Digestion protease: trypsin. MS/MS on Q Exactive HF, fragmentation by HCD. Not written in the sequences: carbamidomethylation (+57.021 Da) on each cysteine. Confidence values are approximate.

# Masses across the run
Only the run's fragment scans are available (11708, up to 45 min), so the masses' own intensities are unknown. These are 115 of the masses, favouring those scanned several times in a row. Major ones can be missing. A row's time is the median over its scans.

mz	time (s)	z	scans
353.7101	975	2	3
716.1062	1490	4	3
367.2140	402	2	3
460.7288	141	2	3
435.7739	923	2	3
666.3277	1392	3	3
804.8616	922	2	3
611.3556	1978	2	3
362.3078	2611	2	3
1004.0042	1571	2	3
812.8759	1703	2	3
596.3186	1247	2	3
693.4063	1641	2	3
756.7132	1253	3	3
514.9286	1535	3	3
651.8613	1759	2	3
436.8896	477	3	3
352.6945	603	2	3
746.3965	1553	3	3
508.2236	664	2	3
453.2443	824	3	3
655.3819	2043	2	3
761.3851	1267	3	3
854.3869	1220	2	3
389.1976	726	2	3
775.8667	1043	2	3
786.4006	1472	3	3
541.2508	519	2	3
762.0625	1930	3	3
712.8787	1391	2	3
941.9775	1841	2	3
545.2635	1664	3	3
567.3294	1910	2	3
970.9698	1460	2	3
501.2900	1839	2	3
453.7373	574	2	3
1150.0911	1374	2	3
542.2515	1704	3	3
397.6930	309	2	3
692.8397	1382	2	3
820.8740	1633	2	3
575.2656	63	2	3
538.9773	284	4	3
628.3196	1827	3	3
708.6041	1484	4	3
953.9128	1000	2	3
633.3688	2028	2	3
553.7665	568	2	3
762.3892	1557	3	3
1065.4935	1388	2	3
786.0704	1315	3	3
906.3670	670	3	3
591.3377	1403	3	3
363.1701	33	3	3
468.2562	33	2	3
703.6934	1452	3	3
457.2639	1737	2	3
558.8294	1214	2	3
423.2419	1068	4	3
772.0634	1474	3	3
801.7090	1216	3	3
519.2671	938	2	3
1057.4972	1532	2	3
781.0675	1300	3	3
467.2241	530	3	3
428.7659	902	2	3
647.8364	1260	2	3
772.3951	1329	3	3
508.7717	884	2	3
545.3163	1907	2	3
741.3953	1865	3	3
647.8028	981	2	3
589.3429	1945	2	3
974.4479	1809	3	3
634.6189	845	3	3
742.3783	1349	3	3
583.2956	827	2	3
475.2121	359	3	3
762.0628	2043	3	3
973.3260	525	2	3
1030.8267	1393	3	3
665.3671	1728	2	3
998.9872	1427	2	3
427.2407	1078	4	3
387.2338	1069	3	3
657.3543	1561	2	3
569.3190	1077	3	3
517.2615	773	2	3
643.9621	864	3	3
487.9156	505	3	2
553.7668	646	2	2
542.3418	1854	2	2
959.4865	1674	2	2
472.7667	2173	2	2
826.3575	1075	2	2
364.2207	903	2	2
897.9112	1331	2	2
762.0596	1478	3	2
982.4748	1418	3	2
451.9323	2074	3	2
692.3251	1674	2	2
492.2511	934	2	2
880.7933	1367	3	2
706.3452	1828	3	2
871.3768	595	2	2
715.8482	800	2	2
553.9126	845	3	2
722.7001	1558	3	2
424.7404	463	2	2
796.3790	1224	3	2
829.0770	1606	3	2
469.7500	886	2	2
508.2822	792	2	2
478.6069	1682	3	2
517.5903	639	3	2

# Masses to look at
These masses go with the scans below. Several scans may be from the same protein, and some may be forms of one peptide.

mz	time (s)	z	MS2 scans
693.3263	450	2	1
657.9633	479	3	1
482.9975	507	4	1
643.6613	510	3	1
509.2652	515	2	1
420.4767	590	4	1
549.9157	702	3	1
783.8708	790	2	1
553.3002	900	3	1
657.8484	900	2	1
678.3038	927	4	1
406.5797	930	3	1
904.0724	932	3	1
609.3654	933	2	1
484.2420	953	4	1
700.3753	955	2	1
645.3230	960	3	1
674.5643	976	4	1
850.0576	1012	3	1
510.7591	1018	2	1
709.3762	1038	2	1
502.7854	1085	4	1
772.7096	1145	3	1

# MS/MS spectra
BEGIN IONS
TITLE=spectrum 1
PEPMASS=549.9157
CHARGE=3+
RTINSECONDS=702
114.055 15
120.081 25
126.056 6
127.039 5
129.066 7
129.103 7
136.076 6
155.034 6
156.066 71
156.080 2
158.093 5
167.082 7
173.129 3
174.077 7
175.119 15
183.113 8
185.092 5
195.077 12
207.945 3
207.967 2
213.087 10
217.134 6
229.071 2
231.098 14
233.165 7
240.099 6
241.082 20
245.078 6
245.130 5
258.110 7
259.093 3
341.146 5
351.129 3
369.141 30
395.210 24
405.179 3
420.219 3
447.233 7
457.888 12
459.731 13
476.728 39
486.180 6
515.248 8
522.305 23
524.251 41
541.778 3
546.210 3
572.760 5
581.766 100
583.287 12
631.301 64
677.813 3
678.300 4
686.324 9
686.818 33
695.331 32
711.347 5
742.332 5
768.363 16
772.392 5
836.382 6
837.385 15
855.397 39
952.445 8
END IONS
Matched peaks: {"y1-NH3+": 158.093, "y1+": 175.119, "a2+": 231.098, "internal-EQ-H2O": 240.099, "b2-H2O+": 241.082, "internal-DE": 245.078, "internal-EQ": 258.110, "b2+": 259.093, "b3-H2O+": 369.141, "y6++": 395.210, "y4+": 447.233, "y7++": 459.731, "y8-H2O++": 515.248, "y8++": 524.251, "y9-H2O++": 572.760, "y9++": 581.766, "y10++": 631.301, "y11-H2O++": 686.324, "y11-NH3++": 686.818, "y11++": 695.331, "y6-NH3+": 772.392}
Suggested sequence: EEQVDEEWRGSQR (prob. 0.99)

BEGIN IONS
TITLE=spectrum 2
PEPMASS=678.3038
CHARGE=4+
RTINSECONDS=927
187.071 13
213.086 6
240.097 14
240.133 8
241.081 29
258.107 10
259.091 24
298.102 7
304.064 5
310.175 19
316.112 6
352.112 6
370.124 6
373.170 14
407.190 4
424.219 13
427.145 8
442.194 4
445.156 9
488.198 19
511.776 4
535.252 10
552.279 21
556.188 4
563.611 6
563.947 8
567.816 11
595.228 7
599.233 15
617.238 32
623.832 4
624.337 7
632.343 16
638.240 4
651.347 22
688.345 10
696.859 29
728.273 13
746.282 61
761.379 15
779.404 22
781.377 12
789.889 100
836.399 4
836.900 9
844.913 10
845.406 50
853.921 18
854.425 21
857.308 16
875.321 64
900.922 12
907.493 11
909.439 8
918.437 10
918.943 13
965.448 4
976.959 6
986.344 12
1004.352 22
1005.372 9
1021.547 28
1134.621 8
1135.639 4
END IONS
Matched peaks: {"internal-GE": 187.071, "internal-EQ-H2O": 240.097, "b2-H2O+": 240.133, "internal-EE-H2O": 241.081, "internal-EQ": 258.107, "internal-EE": 259.091, "internal-GEE-H2O": 298.102, "y2+": 310.175, "internal-GEE": 316.112, "b3+": 373.170, "y3-NH3+": 407.190, "y3+": 424.219, "internal-GEEE": 445.156, "b4+": 488.198, "y4-NH3+": 535.252, "y4+": 552.279, "y9++": 567.816, "b10++": 595.228, "b5-H2O+": 599.233, "b5+": 617.238, "y10-NH3++": 623.832, "y10++": 632.343, "y5+": 651.347, "y11-NH3++": 688.345, "y11++": 696.859, "b6-H2O+": 728.273, "b6+": 746.282, "y12++": 761.379, "y6+": 779.404, "y13-NH3++": 781.377, "y13++": 789.889, "y14-H2O++": 844.913, "y14-NH3++": 845.406, "y14++": 853.921, "y14++ 13C": 854.425, "b7-H2O+": 857.308, "b7+": 875.321, "y7+": 907.493, "y15-H2O++": 909.439, "y15++": 918.437, "y15++ 13C": 918.943, "b8-H2O+": 986.344, "b8+": 1004.352, "y8+": 1021.547, "y9+": 1134.621}
Suggested sequence: KEDDEEEEQGEEEINKQVQNYK (prob. 0.99)

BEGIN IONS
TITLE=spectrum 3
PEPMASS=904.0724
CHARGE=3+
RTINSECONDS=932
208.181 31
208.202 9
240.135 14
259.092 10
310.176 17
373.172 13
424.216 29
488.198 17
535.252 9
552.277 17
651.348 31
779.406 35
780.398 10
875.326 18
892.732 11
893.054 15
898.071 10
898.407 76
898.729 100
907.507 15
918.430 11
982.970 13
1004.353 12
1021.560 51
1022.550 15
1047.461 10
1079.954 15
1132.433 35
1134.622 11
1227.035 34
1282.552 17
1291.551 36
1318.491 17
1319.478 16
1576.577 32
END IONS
Same neutral mass as scan 2, at another charge and at about the same time. The peaks in common include scan 2's y2+, y3+, y4+, y5+, y6+, y7+, y9+ and y15++.
Matched peaks: {"b2-H2O+": 240.135, "internal-EE": 259.092, "y2+": 310.176, "b3+": 373.172, "y3+": 424.216, "b4+": 488.198, "y4-NH3+": 535.252, "y4+": 552.277, "y5+": 651.348, "y6+": 779.406, "b7+": 875.326, "parent-H2O+++": 898.071, "parent-NH3+++": 898.407, "y7+": 907.507, "y15++": 918.430, "y16++": 982.970, "b8+": 1004.353, "b18++": 1079.954, "b9+": 1132.433, "y9+": 1134.622, "y20++": 1227.035, "b21++": 1282.552, "y21++": 1291.551, "b11+": 1318.491, "b13+": 1576.577}
Suggested sequence: KEDDEEEEQGEEEINKQVQNYK (prob. 0.99)

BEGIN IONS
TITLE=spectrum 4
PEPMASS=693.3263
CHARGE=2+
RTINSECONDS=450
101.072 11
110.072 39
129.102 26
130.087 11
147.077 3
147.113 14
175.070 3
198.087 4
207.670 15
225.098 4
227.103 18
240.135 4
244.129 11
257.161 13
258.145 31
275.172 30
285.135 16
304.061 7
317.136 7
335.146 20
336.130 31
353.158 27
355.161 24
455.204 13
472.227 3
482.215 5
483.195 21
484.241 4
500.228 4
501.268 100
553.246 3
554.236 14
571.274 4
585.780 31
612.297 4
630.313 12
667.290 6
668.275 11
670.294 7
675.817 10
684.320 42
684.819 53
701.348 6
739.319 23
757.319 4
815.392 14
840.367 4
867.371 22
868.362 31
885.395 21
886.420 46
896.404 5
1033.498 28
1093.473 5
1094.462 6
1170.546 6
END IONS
Matched peaks: {"a1+": 101.072, "H immonium": 110.072, "y1-H2O+": 129.102, "y1-NH3+": 130.087, "y1+": 147.113, "b2-H2O+": 198.087, "internal-SH": 225.098, "internal-EP": 227.103, "y2-H2O+": 257.161, "y2-NH3+": 258.145, "y2+": 275.172, "internal-HF": 285.135, "b3-H2O+": 335.146, "b3-NH3+": 336.130, "b3+": 353.158, "internal-PEQ": 355.161, "b4-H2O+": 482.215, "b4-NH3+": 483.195, "y4-NH3+": 484.241, "b4+": 500.228, "y4+": 501.268, "b5-H2O+": 553.246, "b5-NH3+": 554.236, "y10++": 585.780, "y5-H2O+": 612.297, "y5+": 630.313, "b6-H2O+": 667.290, "b6-NH3+": 668.275, "parent-H2O++": 684.320, "parent-NH3++": 684.819, "y6+": 701.348, "b7-NH3+": 739.319, "y7+": 815.392, "b8-H2O+": 867.371, "b8-NH3+": 868.362, "b8+": 885.395, "y8+": 886.420, "y9+": 1033.498, "b10-H2O+": 1093.473, "b10-NH3+": 1094.462, "y10+": 1170.546}
Suggested sequence: QSHFANAEPEQK (prob. 0.99)

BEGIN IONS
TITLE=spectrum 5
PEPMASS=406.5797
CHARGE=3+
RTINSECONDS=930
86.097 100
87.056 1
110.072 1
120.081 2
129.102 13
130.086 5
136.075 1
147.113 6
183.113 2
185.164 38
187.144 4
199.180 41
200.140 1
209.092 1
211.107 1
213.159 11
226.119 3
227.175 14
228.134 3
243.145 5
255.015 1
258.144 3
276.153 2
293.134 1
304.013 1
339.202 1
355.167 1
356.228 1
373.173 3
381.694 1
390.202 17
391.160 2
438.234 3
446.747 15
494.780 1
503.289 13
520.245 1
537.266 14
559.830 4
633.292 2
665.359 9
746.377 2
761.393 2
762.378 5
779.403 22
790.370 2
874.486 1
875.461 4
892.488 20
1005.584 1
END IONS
Matched peaks: {"L/I immonium": 86.097, "N immonium": 87.056, "F immonium": 120.081, "y1-H2O+": 129.102, "y1-NH3+": 130.086, "y1+": 147.113, "a2+": 185.164, "internal-LI-CO": 199.180, "internal-LN-CO": 200.140, "b2+": 213.159, "internal-LI": 227.175, "internal-LN": 228.134, "internal-NK": 243.145, "y2-H2O+": 258.144, "y2+": 276.153, "internal-LNK": 356.228, "y3-NH3+": 373.173, "y6-NH3++": 381.694, "internal-FNE": 391.160, "y7-NH3++": 438.234, "y7++": 446.747, "y8-NH3++": 494.780, "y8++": 503.289, "y4+": 537.266, "y9++": 559.830, "y5+": 665.359, "y6-H2O+": 761.393, "y6-NH3+": 762.378, "y6+": 779.403, "y7-NH3+": 875.461, "y7+": 892.488}
Suggested sequence: VLILNKFNEK (prob. 0.99)

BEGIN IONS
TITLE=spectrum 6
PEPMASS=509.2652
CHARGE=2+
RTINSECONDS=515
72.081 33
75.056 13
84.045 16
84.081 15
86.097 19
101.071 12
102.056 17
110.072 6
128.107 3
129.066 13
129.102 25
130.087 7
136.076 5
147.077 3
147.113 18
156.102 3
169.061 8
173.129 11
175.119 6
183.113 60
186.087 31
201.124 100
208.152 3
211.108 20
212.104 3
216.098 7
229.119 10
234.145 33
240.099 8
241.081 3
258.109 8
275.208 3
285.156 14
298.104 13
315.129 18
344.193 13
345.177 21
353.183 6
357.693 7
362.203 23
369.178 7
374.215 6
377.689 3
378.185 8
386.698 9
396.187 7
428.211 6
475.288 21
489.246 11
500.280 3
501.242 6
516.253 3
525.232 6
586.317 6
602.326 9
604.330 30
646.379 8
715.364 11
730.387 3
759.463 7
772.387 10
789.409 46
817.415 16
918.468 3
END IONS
Matched peaks: {"V immonium": 72.081, "E-H2O immonium": 84.045, "K-NH3 immonium": 84.081, "L/I immonium": 86.097, "Q immonium": 101.071, "a1+": 102.056, "y1-H2O+": 129.102, "y1-NH3+": 130.087, "y1+": 147.113, "internal-GQ": 186.087, "a2+": 201.124, "b2-H2O+": 211.108, "internal-QS": 216.098, "b2+": 229.119, "y2+": 234.145, "internal-QE-H2O": 240.099, "internal-QE": 258.109, "internal-VGQ": 285.156, "internal-GQE": 315.129, "y3-H2O+": 344.193, "y3-NH3+": 345.177, "y6-H2O++": 357.693, "y3+": 362.203, "y7-NH3++": 386.698, "b4-H2O+": 396.187, "internal-GQEI": 428.211, "y4+": 475.288, "b5-H2O+": 525.232, "y5-H2O+": 586.317, "y5+": 604.330, "y6-NH3+": 715.364, "y7-NH3+": 772.387, "y7+": 789.409}
Suggested sequence: EVGQEIQSK (prob. 0.99)

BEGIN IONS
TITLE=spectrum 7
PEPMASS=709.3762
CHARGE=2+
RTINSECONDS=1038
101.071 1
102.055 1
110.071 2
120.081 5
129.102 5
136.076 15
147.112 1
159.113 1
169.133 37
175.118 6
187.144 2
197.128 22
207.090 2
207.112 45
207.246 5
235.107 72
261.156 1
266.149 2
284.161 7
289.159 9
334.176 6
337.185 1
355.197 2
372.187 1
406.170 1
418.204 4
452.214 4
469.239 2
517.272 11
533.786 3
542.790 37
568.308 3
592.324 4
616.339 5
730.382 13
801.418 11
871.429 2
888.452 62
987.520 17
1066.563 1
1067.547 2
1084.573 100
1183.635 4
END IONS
Matched peaks: {"E immonium": 102.055, "Y immonium": 136.076, "internal-VP-CO": 169.133, "y1+": 175.118, "internal-VP": 197.128, "a2+": 207.112, "b2+": 235.107, "internal-PVS-H2O": 266.149, "internal-PVS": 284.161, "y2+": 289.159, "b3+": 334.176, "internal-PVSA": 355.197, "internal-VSAN": 372.187, "y3+": 418.204, "internal-PVSAN": 469.239, "y4+": 517.272, "y10-H2O++": 533.786, "y10++": 542.790, "internal-PVSANV": 568.308, "y11++": 592.324, "y5+": 616.339, "y6+": 730.382, "y7+": 801.418, "y8-NH3+": 871.429, "y8+": 888.452, "y9+": 987.520, "y10-H2O+": 1066.563, "y10-NH3+": 1067.547, "y10+": 1084.573, "y11+": 1183.635}
Suggested sequence: AYVPVSANVVENR (prob. 0.99)

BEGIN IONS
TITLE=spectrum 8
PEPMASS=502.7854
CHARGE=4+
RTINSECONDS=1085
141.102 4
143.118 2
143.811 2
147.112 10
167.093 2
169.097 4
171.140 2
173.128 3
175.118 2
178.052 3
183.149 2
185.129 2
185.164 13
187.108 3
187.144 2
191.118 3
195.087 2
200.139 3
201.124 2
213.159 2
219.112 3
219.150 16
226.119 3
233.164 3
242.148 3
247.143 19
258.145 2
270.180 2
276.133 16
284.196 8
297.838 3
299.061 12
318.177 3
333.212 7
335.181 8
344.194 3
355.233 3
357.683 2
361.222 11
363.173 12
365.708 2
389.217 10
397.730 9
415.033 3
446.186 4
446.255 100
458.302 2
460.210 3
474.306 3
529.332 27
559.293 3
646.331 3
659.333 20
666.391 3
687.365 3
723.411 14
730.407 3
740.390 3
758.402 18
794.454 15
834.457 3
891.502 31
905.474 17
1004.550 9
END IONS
Matched peaks: {"internal-PA-CO": 141.102, "y1+": 147.112, "internal-GH-CO": 167.093, "internal-PA": 169.097, "internal-LS-CO": 173.128, "internal-VI-CO": 185.164, "internal-VS": 187.108, "internal-GH": 195.087, "b2+": 200.139, "internal-LS": 201.124, "internal-VI": 213.159, "internal-VF-CO": 219.150, "internal-PAG": 226.119, "internal-VF": 247.143, "y9+++": 297.838, "y3+": 333.212, "y8-NH3++": 389.217, "y8++": 397.730, "y9++": 446.255, "y5+": 529.332, "internal-PAGHPV": 559.293, "b7+": 659.333, "y6+": 666.391, "y7+": 723.411, "a8+": 730.407, "b8+": 758.402, "y8+": 794.454, "y9+": 891.502, "b9+": 905.474}
Suggested sequence: AKLSSGDVFVIPAGHPVSVK (prob. 0.99)

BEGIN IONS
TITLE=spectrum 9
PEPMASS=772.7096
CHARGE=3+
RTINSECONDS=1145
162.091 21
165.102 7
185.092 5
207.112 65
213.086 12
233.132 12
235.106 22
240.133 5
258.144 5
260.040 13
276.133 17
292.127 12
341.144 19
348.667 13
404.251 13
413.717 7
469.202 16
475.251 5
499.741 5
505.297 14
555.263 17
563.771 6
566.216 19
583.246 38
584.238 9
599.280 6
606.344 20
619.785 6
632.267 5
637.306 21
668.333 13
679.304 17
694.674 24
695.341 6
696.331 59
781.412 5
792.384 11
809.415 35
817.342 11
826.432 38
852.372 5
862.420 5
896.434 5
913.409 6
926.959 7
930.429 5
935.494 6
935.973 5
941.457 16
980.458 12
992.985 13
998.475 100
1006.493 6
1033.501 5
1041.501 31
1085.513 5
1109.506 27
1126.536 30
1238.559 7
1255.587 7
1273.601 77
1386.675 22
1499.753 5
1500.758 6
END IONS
Matched peaks: {"internal-SP": 185.092, "a2+": 207.112, "internal-PD": 213.086, "b2+": 235.106, "y2-H2O+": 258.144, "internal-FQ": 276.133, "internal-PDQ": 341.144, "y3+": 404.251, "y7++": 413.717, "internal-PDQQ": 469.202, "y9++": 499.741, "y4+": 505.297, "y10-NH3++": 555.263, "y10++": 563.771, "internal-PDQQN": 583.246, "y5+": 606.344, "y11++": 637.306, "y18+++": 694.674, "internal-PDQQNL": 696.331, "b7+": 817.342, "y7+": 826.432, "y15-H2O++": 862.420, "b8-NH3+": 913.409, "y16-NH3++": 926.959, "b8+": 930.429, "y8+": 941.457, "y9-H2O+": 980.458, "y17++": 992.985, "y9+": 998.475, "y18++": 1041.501, "b19++": 1085.513, "y10-NH3+": 1109.506, "y10+": 1126.536, "y11-H2O+": 1255.587, "y11+": 1273.601, "y12+": 1386.675, "y13+": 1499.753, "y13+ 13C": 1500.758}
Suggested sequence: FSPDQQNLIFQGDGYTTKEK (prob. 0.99)

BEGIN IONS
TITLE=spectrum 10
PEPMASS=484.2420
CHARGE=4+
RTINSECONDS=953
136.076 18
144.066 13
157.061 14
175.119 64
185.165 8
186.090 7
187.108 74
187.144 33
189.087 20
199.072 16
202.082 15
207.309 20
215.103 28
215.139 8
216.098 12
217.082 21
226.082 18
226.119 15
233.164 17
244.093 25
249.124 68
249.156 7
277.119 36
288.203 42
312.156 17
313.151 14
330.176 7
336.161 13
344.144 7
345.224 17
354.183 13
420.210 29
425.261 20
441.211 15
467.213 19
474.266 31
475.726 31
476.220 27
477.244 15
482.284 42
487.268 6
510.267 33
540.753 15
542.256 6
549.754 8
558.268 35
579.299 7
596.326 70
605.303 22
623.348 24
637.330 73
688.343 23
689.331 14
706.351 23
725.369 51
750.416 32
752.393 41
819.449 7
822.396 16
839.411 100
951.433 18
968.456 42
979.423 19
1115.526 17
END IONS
Matched peaks: {"y1+": 175.119, "internal-TL-CO": 187.144, "b2+": 202.082, "internal-TL": 215.139, "internal-EN-CO": 216.098, "internal-EN-H2O": 226.082, "internal-EN": 244.093, "internal-FE-CO": 249.124, "internal-FE": 277.119, "y2+": 288.203, "b3-NH3+": 313.151, "b3+": 330.176, "y6-H2O++": 354.183, "y7++": 420.210, "y3+": 425.261, "y8-H2O++": 475.726, "y8-NH3++": 476.220, "b4+": 477.244, "y4+": 482.284, "y9-NH3++": 549.754, "y9++": 558.268, "y5-NH3+": 579.299, "y5+": 596.326, "b5+": 605.303, "b6-H2O+": 688.343, "b6-NH3+": 689.331, "b6+": 706.351, "y6+": 725.369, "y7+": 839.411, "y8-NH3+": 951.433, "y8+": 968.456, "y9+": 1115.526}
Suggested sequence: SNKFQTLFENENGHIR (prob. 0.99)

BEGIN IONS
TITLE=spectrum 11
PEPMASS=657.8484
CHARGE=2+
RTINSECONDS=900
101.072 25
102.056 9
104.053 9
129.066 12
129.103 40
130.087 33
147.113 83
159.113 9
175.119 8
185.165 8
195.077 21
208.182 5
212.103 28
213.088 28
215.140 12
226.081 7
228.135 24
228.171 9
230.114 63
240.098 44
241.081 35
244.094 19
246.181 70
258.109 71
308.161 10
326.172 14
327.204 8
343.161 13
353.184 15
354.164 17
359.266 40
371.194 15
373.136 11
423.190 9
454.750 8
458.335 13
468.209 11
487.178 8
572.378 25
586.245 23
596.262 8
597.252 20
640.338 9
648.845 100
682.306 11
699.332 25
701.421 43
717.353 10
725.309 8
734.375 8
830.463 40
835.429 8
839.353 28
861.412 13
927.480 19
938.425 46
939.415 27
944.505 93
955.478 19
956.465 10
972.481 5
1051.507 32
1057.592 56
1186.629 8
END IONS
Matched peaks: {"a1+": 101.072, "E immonium": 102.056, "y1-H2O+": 129.103, "y1-NH3+": 130.087, "y1+": 147.113, "internal-NE-H2O": 226.081, "internal-IN": 228.135, "y2-H2O+": 228.171, "a2+": 230.114, "b2-H2O+": 240.098, "b2-NH3+": 241.081, "internal-NE": 244.094, "y2+": 246.181, "b2+": 258.109, "internal-NVI": 327.204, "internal-ENV": 343.161, "b3-H2O+": 353.184, "b3-NH3+": 354.164, "y3+": 359.266, "b3+": 371.194, "internal-NEE": 373.136, "y4+": 458.335, "b4-NH3+": 468.209, "internal-NEEN": 487.178, "y5+": 572.378, "b5-NH3+": 597.252, "parent-H2O++": 648.845, "y6+": 701.421, "b6-H2O+": 725.309, "y7+": 830.463, "b7-H2O+": 839.353, "y8-NH3+": 927.480, "b8-H2O+": 938.425, "b8-NH3+": 939.415, "y8+": 944.505, "b9-H2O+": 1051.507, "y9+": 1057.592, "y10+": 1186.629}
Suggested sequence: QEINEENVIVK (prob. 0.99)

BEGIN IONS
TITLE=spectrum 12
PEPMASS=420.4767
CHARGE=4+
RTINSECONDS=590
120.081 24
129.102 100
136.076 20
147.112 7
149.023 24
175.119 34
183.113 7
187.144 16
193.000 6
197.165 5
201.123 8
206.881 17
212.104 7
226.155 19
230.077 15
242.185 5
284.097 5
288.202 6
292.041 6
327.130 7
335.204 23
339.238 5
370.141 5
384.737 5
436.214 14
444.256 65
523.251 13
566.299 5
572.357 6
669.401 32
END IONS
Matched peaks: {"y1+": 175.119, "b2+": 242.185, "internal-PND": 327.130, "y6++": 335.204, "b3+": 339.238, "y7++": 384.737, "y4+": 444.256, "y5+": 572.357, "y6+": 669.401}
Suggested sequence: KIPNDNDNVPKPTAR (prob. 0.99)

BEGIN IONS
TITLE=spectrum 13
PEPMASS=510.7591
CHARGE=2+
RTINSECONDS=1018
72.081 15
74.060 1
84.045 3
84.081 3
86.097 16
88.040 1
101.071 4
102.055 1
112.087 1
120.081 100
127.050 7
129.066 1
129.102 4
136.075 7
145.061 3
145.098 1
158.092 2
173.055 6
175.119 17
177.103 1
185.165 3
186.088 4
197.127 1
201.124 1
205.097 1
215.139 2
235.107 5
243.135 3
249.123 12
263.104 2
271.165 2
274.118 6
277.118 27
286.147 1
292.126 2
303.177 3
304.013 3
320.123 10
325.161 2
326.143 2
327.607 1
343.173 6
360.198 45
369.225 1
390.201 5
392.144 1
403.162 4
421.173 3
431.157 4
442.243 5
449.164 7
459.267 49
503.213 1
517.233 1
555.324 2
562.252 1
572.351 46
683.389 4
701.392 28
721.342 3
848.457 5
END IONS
Matched peaks: {"V immonium": 72.081, "E-H2O immonium": 84.045, "L/I immonium": 86.097, "D immonium": 88.040, "Q immonium": 101.071, "E immonium": 102.055, "R-NH3 immonium": 112.087, "F immonium": 120.081, "a2+": 145.061, "y1-NH3+": 158.092, "b2+": 173.055, "y1+": 175.119, "internal-GQ": 186.088, "internal-EL-CO": 215.139, "internal-DF-CO": 235.107, "internal-EL": 243.135, "internal-FE-CO": 249.123, "internal-DF": 263.104, "internal-FE": 277.118, "y2-NH3+": 286.147, "a3+": 292.126, "y2+": 303.177, "b3+": 320.123, "y3-NH3+": 343.173, "y3+": 360.198, "internal-FEL": 390.201, "internal-DFE": 392.144, "a4+": 421.173, "b4-H2O+": 431.157, "y4-NH3+": 442.243, "b4+": 449.164, "y4+": 459.267, "y5-NH3+": 555.324, "b5+": 562.252, "y5+": 572.351, "y6-H2O+": 683.389, "y6+": 701.392, "y7+": 848.457}
Suggested sequence: GDFELVGQR (prob. 0.99)

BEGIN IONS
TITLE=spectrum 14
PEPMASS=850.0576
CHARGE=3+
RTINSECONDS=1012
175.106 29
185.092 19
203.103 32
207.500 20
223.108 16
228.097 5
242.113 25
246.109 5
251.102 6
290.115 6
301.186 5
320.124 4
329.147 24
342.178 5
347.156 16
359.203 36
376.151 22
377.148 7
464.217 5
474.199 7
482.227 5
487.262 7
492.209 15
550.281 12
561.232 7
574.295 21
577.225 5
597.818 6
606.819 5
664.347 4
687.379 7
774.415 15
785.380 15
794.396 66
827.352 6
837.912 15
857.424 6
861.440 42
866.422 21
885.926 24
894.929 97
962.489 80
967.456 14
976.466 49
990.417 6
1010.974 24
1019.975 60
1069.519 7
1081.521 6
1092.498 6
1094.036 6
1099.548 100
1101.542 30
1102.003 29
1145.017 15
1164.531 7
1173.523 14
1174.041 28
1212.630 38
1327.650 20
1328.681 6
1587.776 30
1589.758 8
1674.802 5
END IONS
Matched peaks: {"a2+": 175.106, "b2-H2O+": 185.092, "b2+": 203.103, "internal-SY-CO": 223.108, "internal-TGS-H2O": 228.097, "b3-H2O+": 242.113, "internal-TGS": 246.109, "internal-SY": 251.102, "b4-H2O+": 329.147, "y3-NH3+": 342.178, "b4+": 347.156, "y3+": 359.203, "internal-PYD": 376.151, "y4+": 487.262, "b5-H2O+": 492.209, "y10++": 550.281, "y5+": 574.295, "y11-H2O++": 597.818, "y11++": 606.819, "y6+": 687.379, "y7+": 774.415, "y14-H2O++": 785.380, "y14++": 794.396, "y15++": 837.912, "y16-H2O++": 857.424, "y8+": 861.440, "y16++": 866.422, "y17-H2O++": 885.926, "y17++": 894.929, "y9+": 962.489, "y18-H2O++": 967.456, "y18++": 976.466, "y19-H2O++": 1010.974, "y19++": 1019.975, "y20-H2O++": 1092.498, "y10+": 1099.548, "y21++": 1145.017, "y22-H2O++": 1164.531, "y22++": 1173.523, "y11+": 1212.630, "y12+": 1327.650, "y14+": 1587.776, "y15+": 1674.802}
Suggested sequence: TTGSYSYGGSPYDIHTSSLSQPSR (prob. 0.99)

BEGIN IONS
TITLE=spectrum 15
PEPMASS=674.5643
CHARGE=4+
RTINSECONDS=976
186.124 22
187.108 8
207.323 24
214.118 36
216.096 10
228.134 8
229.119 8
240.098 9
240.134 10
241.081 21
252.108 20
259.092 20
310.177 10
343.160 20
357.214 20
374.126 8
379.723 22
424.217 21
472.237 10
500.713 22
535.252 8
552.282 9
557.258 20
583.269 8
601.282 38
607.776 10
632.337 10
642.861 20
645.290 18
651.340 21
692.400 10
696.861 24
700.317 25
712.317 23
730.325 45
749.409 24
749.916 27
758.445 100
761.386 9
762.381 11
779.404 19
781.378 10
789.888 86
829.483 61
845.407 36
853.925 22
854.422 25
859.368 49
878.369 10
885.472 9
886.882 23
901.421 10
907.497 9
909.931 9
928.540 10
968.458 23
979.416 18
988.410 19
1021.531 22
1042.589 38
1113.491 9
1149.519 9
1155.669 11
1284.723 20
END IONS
Matched peaks: {"internal-IN": 228.134, "internal-EV": 229.119, "b2-H2O+": 240.134, "internal-EE-H2O": 241.081, "internal-EE": 259.092, "y2+": 310.177, "b3+": 357.214, "y3+": 424.217, "b4+": 472.237, "y4-NH3+": 535.252, "y4+": 552.282, "b5-H2O+": 583.269, "b5+": 601.282, "y10++": 632.337, "y5+": 651.340, "y11++": 696.861, "b6-H2O+": 712.317, "b6+": 730.325, "y12++": 761.386, "y6-NH3+": 762.381, "y6+": 779.404, "y13-NH3++": 781.378, "y13++": 789.888, "y14-NH3++": 845.407, "y14++": 853.925, "y14++ 13C": 854.422, "b7+": 859.368, "y7+": 907.497, "y15-NH3++": 909.931, "b8+": 988.410, "y8+": 1021.531}
Suggested sequence: KEVDEEEEQGEEEINKQVQNYK isolated at M+1 (prob. 0.98)

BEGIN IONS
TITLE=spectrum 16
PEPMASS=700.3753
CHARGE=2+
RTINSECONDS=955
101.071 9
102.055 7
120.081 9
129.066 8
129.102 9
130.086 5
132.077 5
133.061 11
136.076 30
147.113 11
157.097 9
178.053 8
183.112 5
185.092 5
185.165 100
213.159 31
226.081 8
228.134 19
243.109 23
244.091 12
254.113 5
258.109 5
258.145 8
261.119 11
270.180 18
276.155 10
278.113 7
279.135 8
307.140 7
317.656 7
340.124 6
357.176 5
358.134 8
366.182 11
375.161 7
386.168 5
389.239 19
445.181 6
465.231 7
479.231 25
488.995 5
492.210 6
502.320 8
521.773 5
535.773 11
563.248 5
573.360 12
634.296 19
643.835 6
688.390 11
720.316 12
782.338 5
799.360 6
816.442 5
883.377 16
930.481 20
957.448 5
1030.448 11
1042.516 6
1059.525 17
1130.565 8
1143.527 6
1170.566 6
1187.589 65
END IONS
Matched peaks: {"Q immonium": 101.071, "E immonium": 102.055, "internal-GA": 129.066, "y1-H2O+": 129.102, "y1-NH3+": 130.086, "y1+": 147.113, "internal-VG": 157.097, "a2+": 185.165, "b2+": 213.159, "internal-EN-H2O": 226.081, "internal-VGA": 228.134, "internal-NQ": 243.109, "internal-EN": 244.091, "internal-GAE": 258.109, "y2-H2O+": 258.145, "b3+": 270.180, "y2+": 276.155, "internal-VGAE": 357.176, "internal-NQD": 358.134, "y3+": 389.239, "y4+": 502.320, "y5+": 573.360, "y12++": 643.835, "y6+": 688.390, "y7+": 816.442, "y8+": 930.481, "y9+": 1059.525, "y10+": 1130.565, "y11-NH3+": 1170.566, "y11+": 1187.589}
Suggested sequence: IVGAENQDAILEK (prob. 0.99)

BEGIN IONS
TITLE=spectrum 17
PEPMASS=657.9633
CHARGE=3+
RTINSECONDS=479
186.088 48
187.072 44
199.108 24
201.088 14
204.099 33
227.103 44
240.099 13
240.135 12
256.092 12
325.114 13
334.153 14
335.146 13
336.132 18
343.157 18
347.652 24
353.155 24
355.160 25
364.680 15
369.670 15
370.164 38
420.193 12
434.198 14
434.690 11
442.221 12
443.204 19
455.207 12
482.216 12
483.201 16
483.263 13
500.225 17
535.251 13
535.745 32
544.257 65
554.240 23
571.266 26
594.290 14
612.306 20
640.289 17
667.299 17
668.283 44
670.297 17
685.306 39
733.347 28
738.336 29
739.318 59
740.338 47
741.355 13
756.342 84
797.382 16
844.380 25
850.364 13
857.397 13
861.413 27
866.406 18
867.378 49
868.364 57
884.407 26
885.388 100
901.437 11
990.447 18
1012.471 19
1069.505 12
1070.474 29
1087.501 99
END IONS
Compared with scan 4, the neutral mass is about 586.23 Da heavier. Recurring here: that scan's b3+, b4+ and b8+. Shifted by that mass: scan 4's y1+ to 733.347 (y7+ here), y2+ to 861.413 (y8+ here), y4+ to 1087.501 (y10+ here).
Matched peaks: {"y2-H2O+": 186.088, "y2-NH3+": 187.072, "internal-EP-CO": 199.108, "internal-AE": 201.088, "y2+": 204.099, "internal-EP": 227.103, "b6-H2O++": 334.153, "b3-H2O+": 335.146, "b3-NH3+": 336.132, "b6++": 343.157, "b3+": 353.155, "internal-PEQ": 355.160, "b7-H2O++": 369.670, "b7-NH3++": 370.164, "b8-H2O++": 434.198, "b8-NH3++": 434.690, "b8++": 443.204, "b4-H2O+": 482.216, "b4-NH3+": 483.201, "b4+": 500.225, "y10-H2O++": 535.251, "y10-NH3++": 535.745, "y10++": 544.257, "b5-NH3+": 554.240, "b5+": 571.266, "b6-H2O+": 667.299, "b6-NH3+": 668.283, "b6+": 685.306, "y7+": 733.347, "b7-H2O+": 738.336, "b7-NH3+": 739.318, "b13-NH3++": 740.338, "b7+": 756.342, "y8-NH3+": 844.380, "a8+": 857.397, "y8+": 861.413, "b8-H2O+": 867.378, "b8-NH3+": 868.364, "b8+": 885.388, "y9+": 990.447, "y10-H2O+": 1069.505, "y10-NH3+": 1070.474, "y10+": 1087.501}
Suggested sequence: QSHFANAEPEQKEQGSQG (prob. 0.99)

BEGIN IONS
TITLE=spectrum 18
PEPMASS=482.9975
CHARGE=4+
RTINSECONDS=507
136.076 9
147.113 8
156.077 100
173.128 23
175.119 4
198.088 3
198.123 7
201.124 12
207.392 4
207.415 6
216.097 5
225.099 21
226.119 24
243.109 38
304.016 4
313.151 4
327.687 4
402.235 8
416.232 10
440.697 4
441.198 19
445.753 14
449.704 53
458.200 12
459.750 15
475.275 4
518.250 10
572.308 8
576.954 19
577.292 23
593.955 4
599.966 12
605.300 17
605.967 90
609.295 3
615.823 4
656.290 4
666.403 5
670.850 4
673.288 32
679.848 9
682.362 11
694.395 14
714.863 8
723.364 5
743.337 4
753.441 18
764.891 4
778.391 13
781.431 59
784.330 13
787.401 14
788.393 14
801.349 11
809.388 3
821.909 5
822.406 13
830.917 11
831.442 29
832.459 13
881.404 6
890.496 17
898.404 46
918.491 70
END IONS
Matched peaks: {"y1+": 156.077, "a2+": 173.128, "internal-QS-H2O": 198.088, "internal-PQ-CO": 198.123, "b2+": 201.124, "internal-QS": 216.097, "y2-H2O+": 225.099, "internal-PQ": 226.119, "y2+": 243.109, "internal-PQS": 313.151, "y8-H2O++": 440.697, "y8++": 449.704, "y4+": 458.200, "y16+++": 576.954, "y16+++ 13C": 577.292, "y17+++": 605.967, "y6+": 673.288, "b7+": 682.362, "y7-NH3+": 784.330, "y7+": 801.349, "y8+": 898.404}
Suggested sequence: LSGNRGPLVHPQSQSQSH (prob. 0.98)

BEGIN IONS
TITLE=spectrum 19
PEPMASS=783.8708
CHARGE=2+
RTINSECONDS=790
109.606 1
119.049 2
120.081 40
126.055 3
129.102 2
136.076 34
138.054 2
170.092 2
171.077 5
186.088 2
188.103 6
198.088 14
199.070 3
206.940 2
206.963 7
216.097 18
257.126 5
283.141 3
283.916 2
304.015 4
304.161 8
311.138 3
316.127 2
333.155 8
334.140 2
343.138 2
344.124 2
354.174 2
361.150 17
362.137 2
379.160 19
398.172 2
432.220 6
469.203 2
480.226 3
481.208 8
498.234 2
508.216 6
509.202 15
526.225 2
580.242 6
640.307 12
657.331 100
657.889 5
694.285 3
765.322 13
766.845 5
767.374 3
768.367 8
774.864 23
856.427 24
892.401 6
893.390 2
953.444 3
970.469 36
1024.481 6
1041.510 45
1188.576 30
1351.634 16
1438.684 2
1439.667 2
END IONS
Matched peaks: {"F immonium": 120.081, "Y immonium": 136.076, "internal-AN": 186.088, "a2+": 188.103, "b2-H2O+": 198.088, "b2-NH3+": 199.070, "b2+": 216.097, "internal-QQ": 257.126, "y2+": 304.161, "internal-YF": 311.138, "internal-FAN": 333.155, "internal-QPQ": 354.174, "b3-H2O+": 361.150, "b3-NH3+": 362.137, "b3+": 379.160, "internal-SYF": 398.172, "y3+": 432.220, "a4+": 498.234, "b4-H2O+": 508.216, "b4-NH3+": 509.202, "b4+": 526.225, "b5-NH3+": 580.242, "y5-NH3+": 640.307, "y5+": 657.331, "b6-NH3+": 694.285, "b7-NH3+": 765.322, "y6-H2O+": 767.374, "y6-NH3+": 768.367, "parent-H2O++": 774.864, "y7+": 856.427, "b8-H2O+": 892.401, "y8-NH3+": 953.444, "y8+": 970.469, "y9-NH3+": 1024.481, "y9+": 1041.510, "y10+": 1188.576, "y11+": 1351.634}
Suggested sequence: QSYFANAQPQQRE (prob. 0.99)

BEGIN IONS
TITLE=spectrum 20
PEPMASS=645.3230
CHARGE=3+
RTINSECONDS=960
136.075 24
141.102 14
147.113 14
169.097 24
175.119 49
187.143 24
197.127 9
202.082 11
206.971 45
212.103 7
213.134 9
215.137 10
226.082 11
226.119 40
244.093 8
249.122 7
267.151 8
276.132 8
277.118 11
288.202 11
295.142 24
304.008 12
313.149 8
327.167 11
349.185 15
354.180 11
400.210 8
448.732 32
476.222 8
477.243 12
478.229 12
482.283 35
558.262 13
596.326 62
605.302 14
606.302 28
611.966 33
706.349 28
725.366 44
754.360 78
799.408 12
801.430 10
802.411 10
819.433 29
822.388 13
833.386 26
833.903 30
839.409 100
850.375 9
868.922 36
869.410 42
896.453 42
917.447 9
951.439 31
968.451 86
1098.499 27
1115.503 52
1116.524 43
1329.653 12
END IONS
Same neutral mass as scan 10, at another charge and at about the same time. Recurring here: scan 10's y1+, y2+, y4+, y5+, y6+, y7+, y8+ and y9++.
Matched peaks: {"y1+": 175.119, "internal-TL-CO": 187.143, "internal-TL-H2O": 197.127, "b2+": 202.082, "y3++": 213.134, "internal-TL": 215.137, "internal-EN-H2O": 226.082, "internal-EN": 244.093, "internal-FE-CO": 249.122, "internal-FQ": 276.132, "internal-FE": 277.118, "y2+": 288.202, "b3-NH3+": 313.149, "y6-H2O++": 354.180, "b4+": 477.243, "y4+": 482.283, "y9++": 558.262, "y5+": 596.326, "b5+": 605.302, "b6+": 706.349, "y6+": 725.366, "b7-H2O+": 801.430, "b7-NH3+": 802.411, "b7+": 819.433, "y7-NH3+": 822.388, "y7+": 839.409, "y8+": 968.451, "y9-NH3+": 1098.499, "y11+": 1329.653}
Suggested sequence: SNKFQTLFENENGHIR (prob. 0.99)

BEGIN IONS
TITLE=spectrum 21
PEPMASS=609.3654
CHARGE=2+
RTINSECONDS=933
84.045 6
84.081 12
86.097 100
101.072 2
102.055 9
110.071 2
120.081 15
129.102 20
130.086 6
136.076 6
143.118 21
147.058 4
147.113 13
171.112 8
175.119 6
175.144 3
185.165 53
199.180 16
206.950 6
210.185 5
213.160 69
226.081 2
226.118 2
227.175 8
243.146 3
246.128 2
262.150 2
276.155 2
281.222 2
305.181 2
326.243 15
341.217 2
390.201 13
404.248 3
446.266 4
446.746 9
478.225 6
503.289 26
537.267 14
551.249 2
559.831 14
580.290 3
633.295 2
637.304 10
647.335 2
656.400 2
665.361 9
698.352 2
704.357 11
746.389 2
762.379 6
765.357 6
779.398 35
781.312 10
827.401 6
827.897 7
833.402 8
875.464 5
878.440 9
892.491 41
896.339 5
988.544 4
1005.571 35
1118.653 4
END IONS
The same neutral mass as scan 5, in a different charge state and at about the same time. Shared peaks include that scan's y2+, y4+, y5+, y6+, y7+, y7++, y8++ and y9++.
Matched peaks: {"E-H2O immonium": 84.045, "K-NH3 immonium": 84.081, "L/I immonium": 86.097, "E immonium": 102.055, "F immonium": 120.081, "y1-H2O+": 129.102, "y1-NH3+": 130.086, "y1+": 147.113, "a2+": 185.165, "internal-LI-CO": 199.180, "b2+": 213.160, "internal-LI": 227.175, "internal-NK": 243.146, "y2+": 276.155, "b3+": 326.243, "internal-ILN": 341.217, "y3+": 390.201, "y7++": 446.746, "y8++": 503.289, "y4+": 537.267, "y9++": 559.831, "y5+": 665.361, "y6-NH3+": 762.379, "y6+": 779.398, "y7-NH3+": 875.464, "y7+": 892.491, "y8-NH3+": 988.544, "y8+": 1005.571, "y9+": 1118.653}
Suggested sequence: VLILNKFNEK (prob. 0.99)

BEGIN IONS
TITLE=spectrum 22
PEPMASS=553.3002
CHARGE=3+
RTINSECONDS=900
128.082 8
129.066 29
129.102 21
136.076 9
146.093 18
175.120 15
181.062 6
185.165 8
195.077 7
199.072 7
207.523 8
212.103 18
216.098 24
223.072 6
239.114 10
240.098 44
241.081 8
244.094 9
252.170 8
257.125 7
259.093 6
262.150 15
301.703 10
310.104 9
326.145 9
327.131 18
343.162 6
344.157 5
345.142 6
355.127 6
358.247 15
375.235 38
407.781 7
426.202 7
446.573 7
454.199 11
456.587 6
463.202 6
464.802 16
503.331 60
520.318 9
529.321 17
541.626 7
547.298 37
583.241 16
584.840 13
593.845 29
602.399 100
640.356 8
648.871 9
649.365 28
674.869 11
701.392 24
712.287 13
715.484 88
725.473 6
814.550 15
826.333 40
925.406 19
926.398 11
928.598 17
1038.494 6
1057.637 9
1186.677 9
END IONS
Matched peaks: {"y1+": 175.120, "internal-QS": 216.098, "b2-H2O+": 239.114, "b2-NH3+": 240.098, "internal-EE-H2O": 241.081, "internal-EN": 244.094, "y4++": 252.170, "b2+": 257.125, "internal-EE": 259.093, "y2+": 262.150, "y5++": 301.703, "b3-H2O+": 326.145, "b3-NH3+": 327.131, "internal-ENV": 343.162, "b3+": 344.157, "internal-SQE": 345.142, "y6++": 358.247, "y3+": 375.235, "y7++": 407.781, "y8++": 464.802, "y4+": 503.331, "y9-H2O++": 520.318, "y9++": 529.321, "parent-H2O+++": 547.298, "b5-H2O+": 583.241, "y10-H2O++": 584.840, "y10++": 593.845, "y5+": 602.399, "y11-H2O++": 648.871, "y11-NH3++": 649.365, "y12++": 701.392, "b6-H2O+": 712.287, "y6+": 715.484, "y7+": 814.550, "b7-H2O+": 826.333, "b8-H2O+": 925.406, "y8+": 928.598, "b9-H2O+": 1038.494, "y9+": 1057.637, "y10+": 1186.677}
Suggested sequence: QQSQEENVIVKLSR (prob. 0.99)

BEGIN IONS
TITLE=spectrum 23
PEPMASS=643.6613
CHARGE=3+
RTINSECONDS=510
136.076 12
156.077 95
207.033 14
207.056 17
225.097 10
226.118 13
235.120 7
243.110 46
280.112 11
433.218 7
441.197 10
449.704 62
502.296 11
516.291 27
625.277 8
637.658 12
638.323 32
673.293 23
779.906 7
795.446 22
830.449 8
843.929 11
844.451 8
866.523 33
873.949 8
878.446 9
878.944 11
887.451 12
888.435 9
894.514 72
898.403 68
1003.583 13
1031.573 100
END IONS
Same neutral mass as scan 18, in a different charge state and at about the same time. The peaks in common include scan 18's y1+, y2+, y6+, y8+ and y8++.
Matched peaks: {"y1+": 156.077, "y2-H2O+": 225.097, "internal-PQ": 226.118, "internal-HP": 235.120, "y2+": 243.110, "y8++": 449.704, "b10++": 516.291, "parent-H2O+++": 637.658, "y6+": 673.293, "b15++": 779.906, "b8+": 795.446, "b16++": 843.929, "a9+": 866.523, "b17-H2O++": 878.446, "b17-NH3++": 878.944, "b17++": 887.451, "b9+": 894.514, "y8+": 898.403, "a10+": 1003.583, "b10+": 1031.573}
Suggested sequence: LSGNRGPLVHPQSQSQSH (prob. 0.90)

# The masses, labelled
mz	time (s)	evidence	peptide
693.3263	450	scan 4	QSHFANAEPEQK
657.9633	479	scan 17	QSHFANAEPEQKEQGSQG
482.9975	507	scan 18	LSGNRGPLVHPQSQSQSH
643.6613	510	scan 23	LSGNRGPLVHPQSQSQSH
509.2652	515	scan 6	EVGQEIQSK
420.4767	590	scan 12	KIPNDNDNVPKPTAR
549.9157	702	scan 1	EEQVDEEWRGSQR
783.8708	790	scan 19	QSYFANAQPQQRE
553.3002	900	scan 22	QQSQEENVIVKLSR
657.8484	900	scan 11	QEINEENVIVK
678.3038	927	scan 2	KEDDEEEEQGEEEINKQVQNYK
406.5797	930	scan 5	VLILNKFNEK
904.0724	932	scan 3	KEDDEEEEQGEEEINKQVQNYK
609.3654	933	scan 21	VLILNKFNEK
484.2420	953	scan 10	SNKFQTLFENENGHIR
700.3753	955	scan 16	IVGAENQDAILEK
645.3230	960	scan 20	SNKFQTLFENENGHIR
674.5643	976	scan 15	KEVDEEEEQGEEEINKQVQNYK isolated at M+1
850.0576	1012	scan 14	TTGSYSYGGSPYDIHTSSLSQPSR
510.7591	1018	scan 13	GDFELVGQR
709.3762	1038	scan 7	AYVPVSANVVENR
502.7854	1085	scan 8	AKLSSGDVFVIPAGHPVSVK
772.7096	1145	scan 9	FSPDQQNLIFQGDGYTTKEK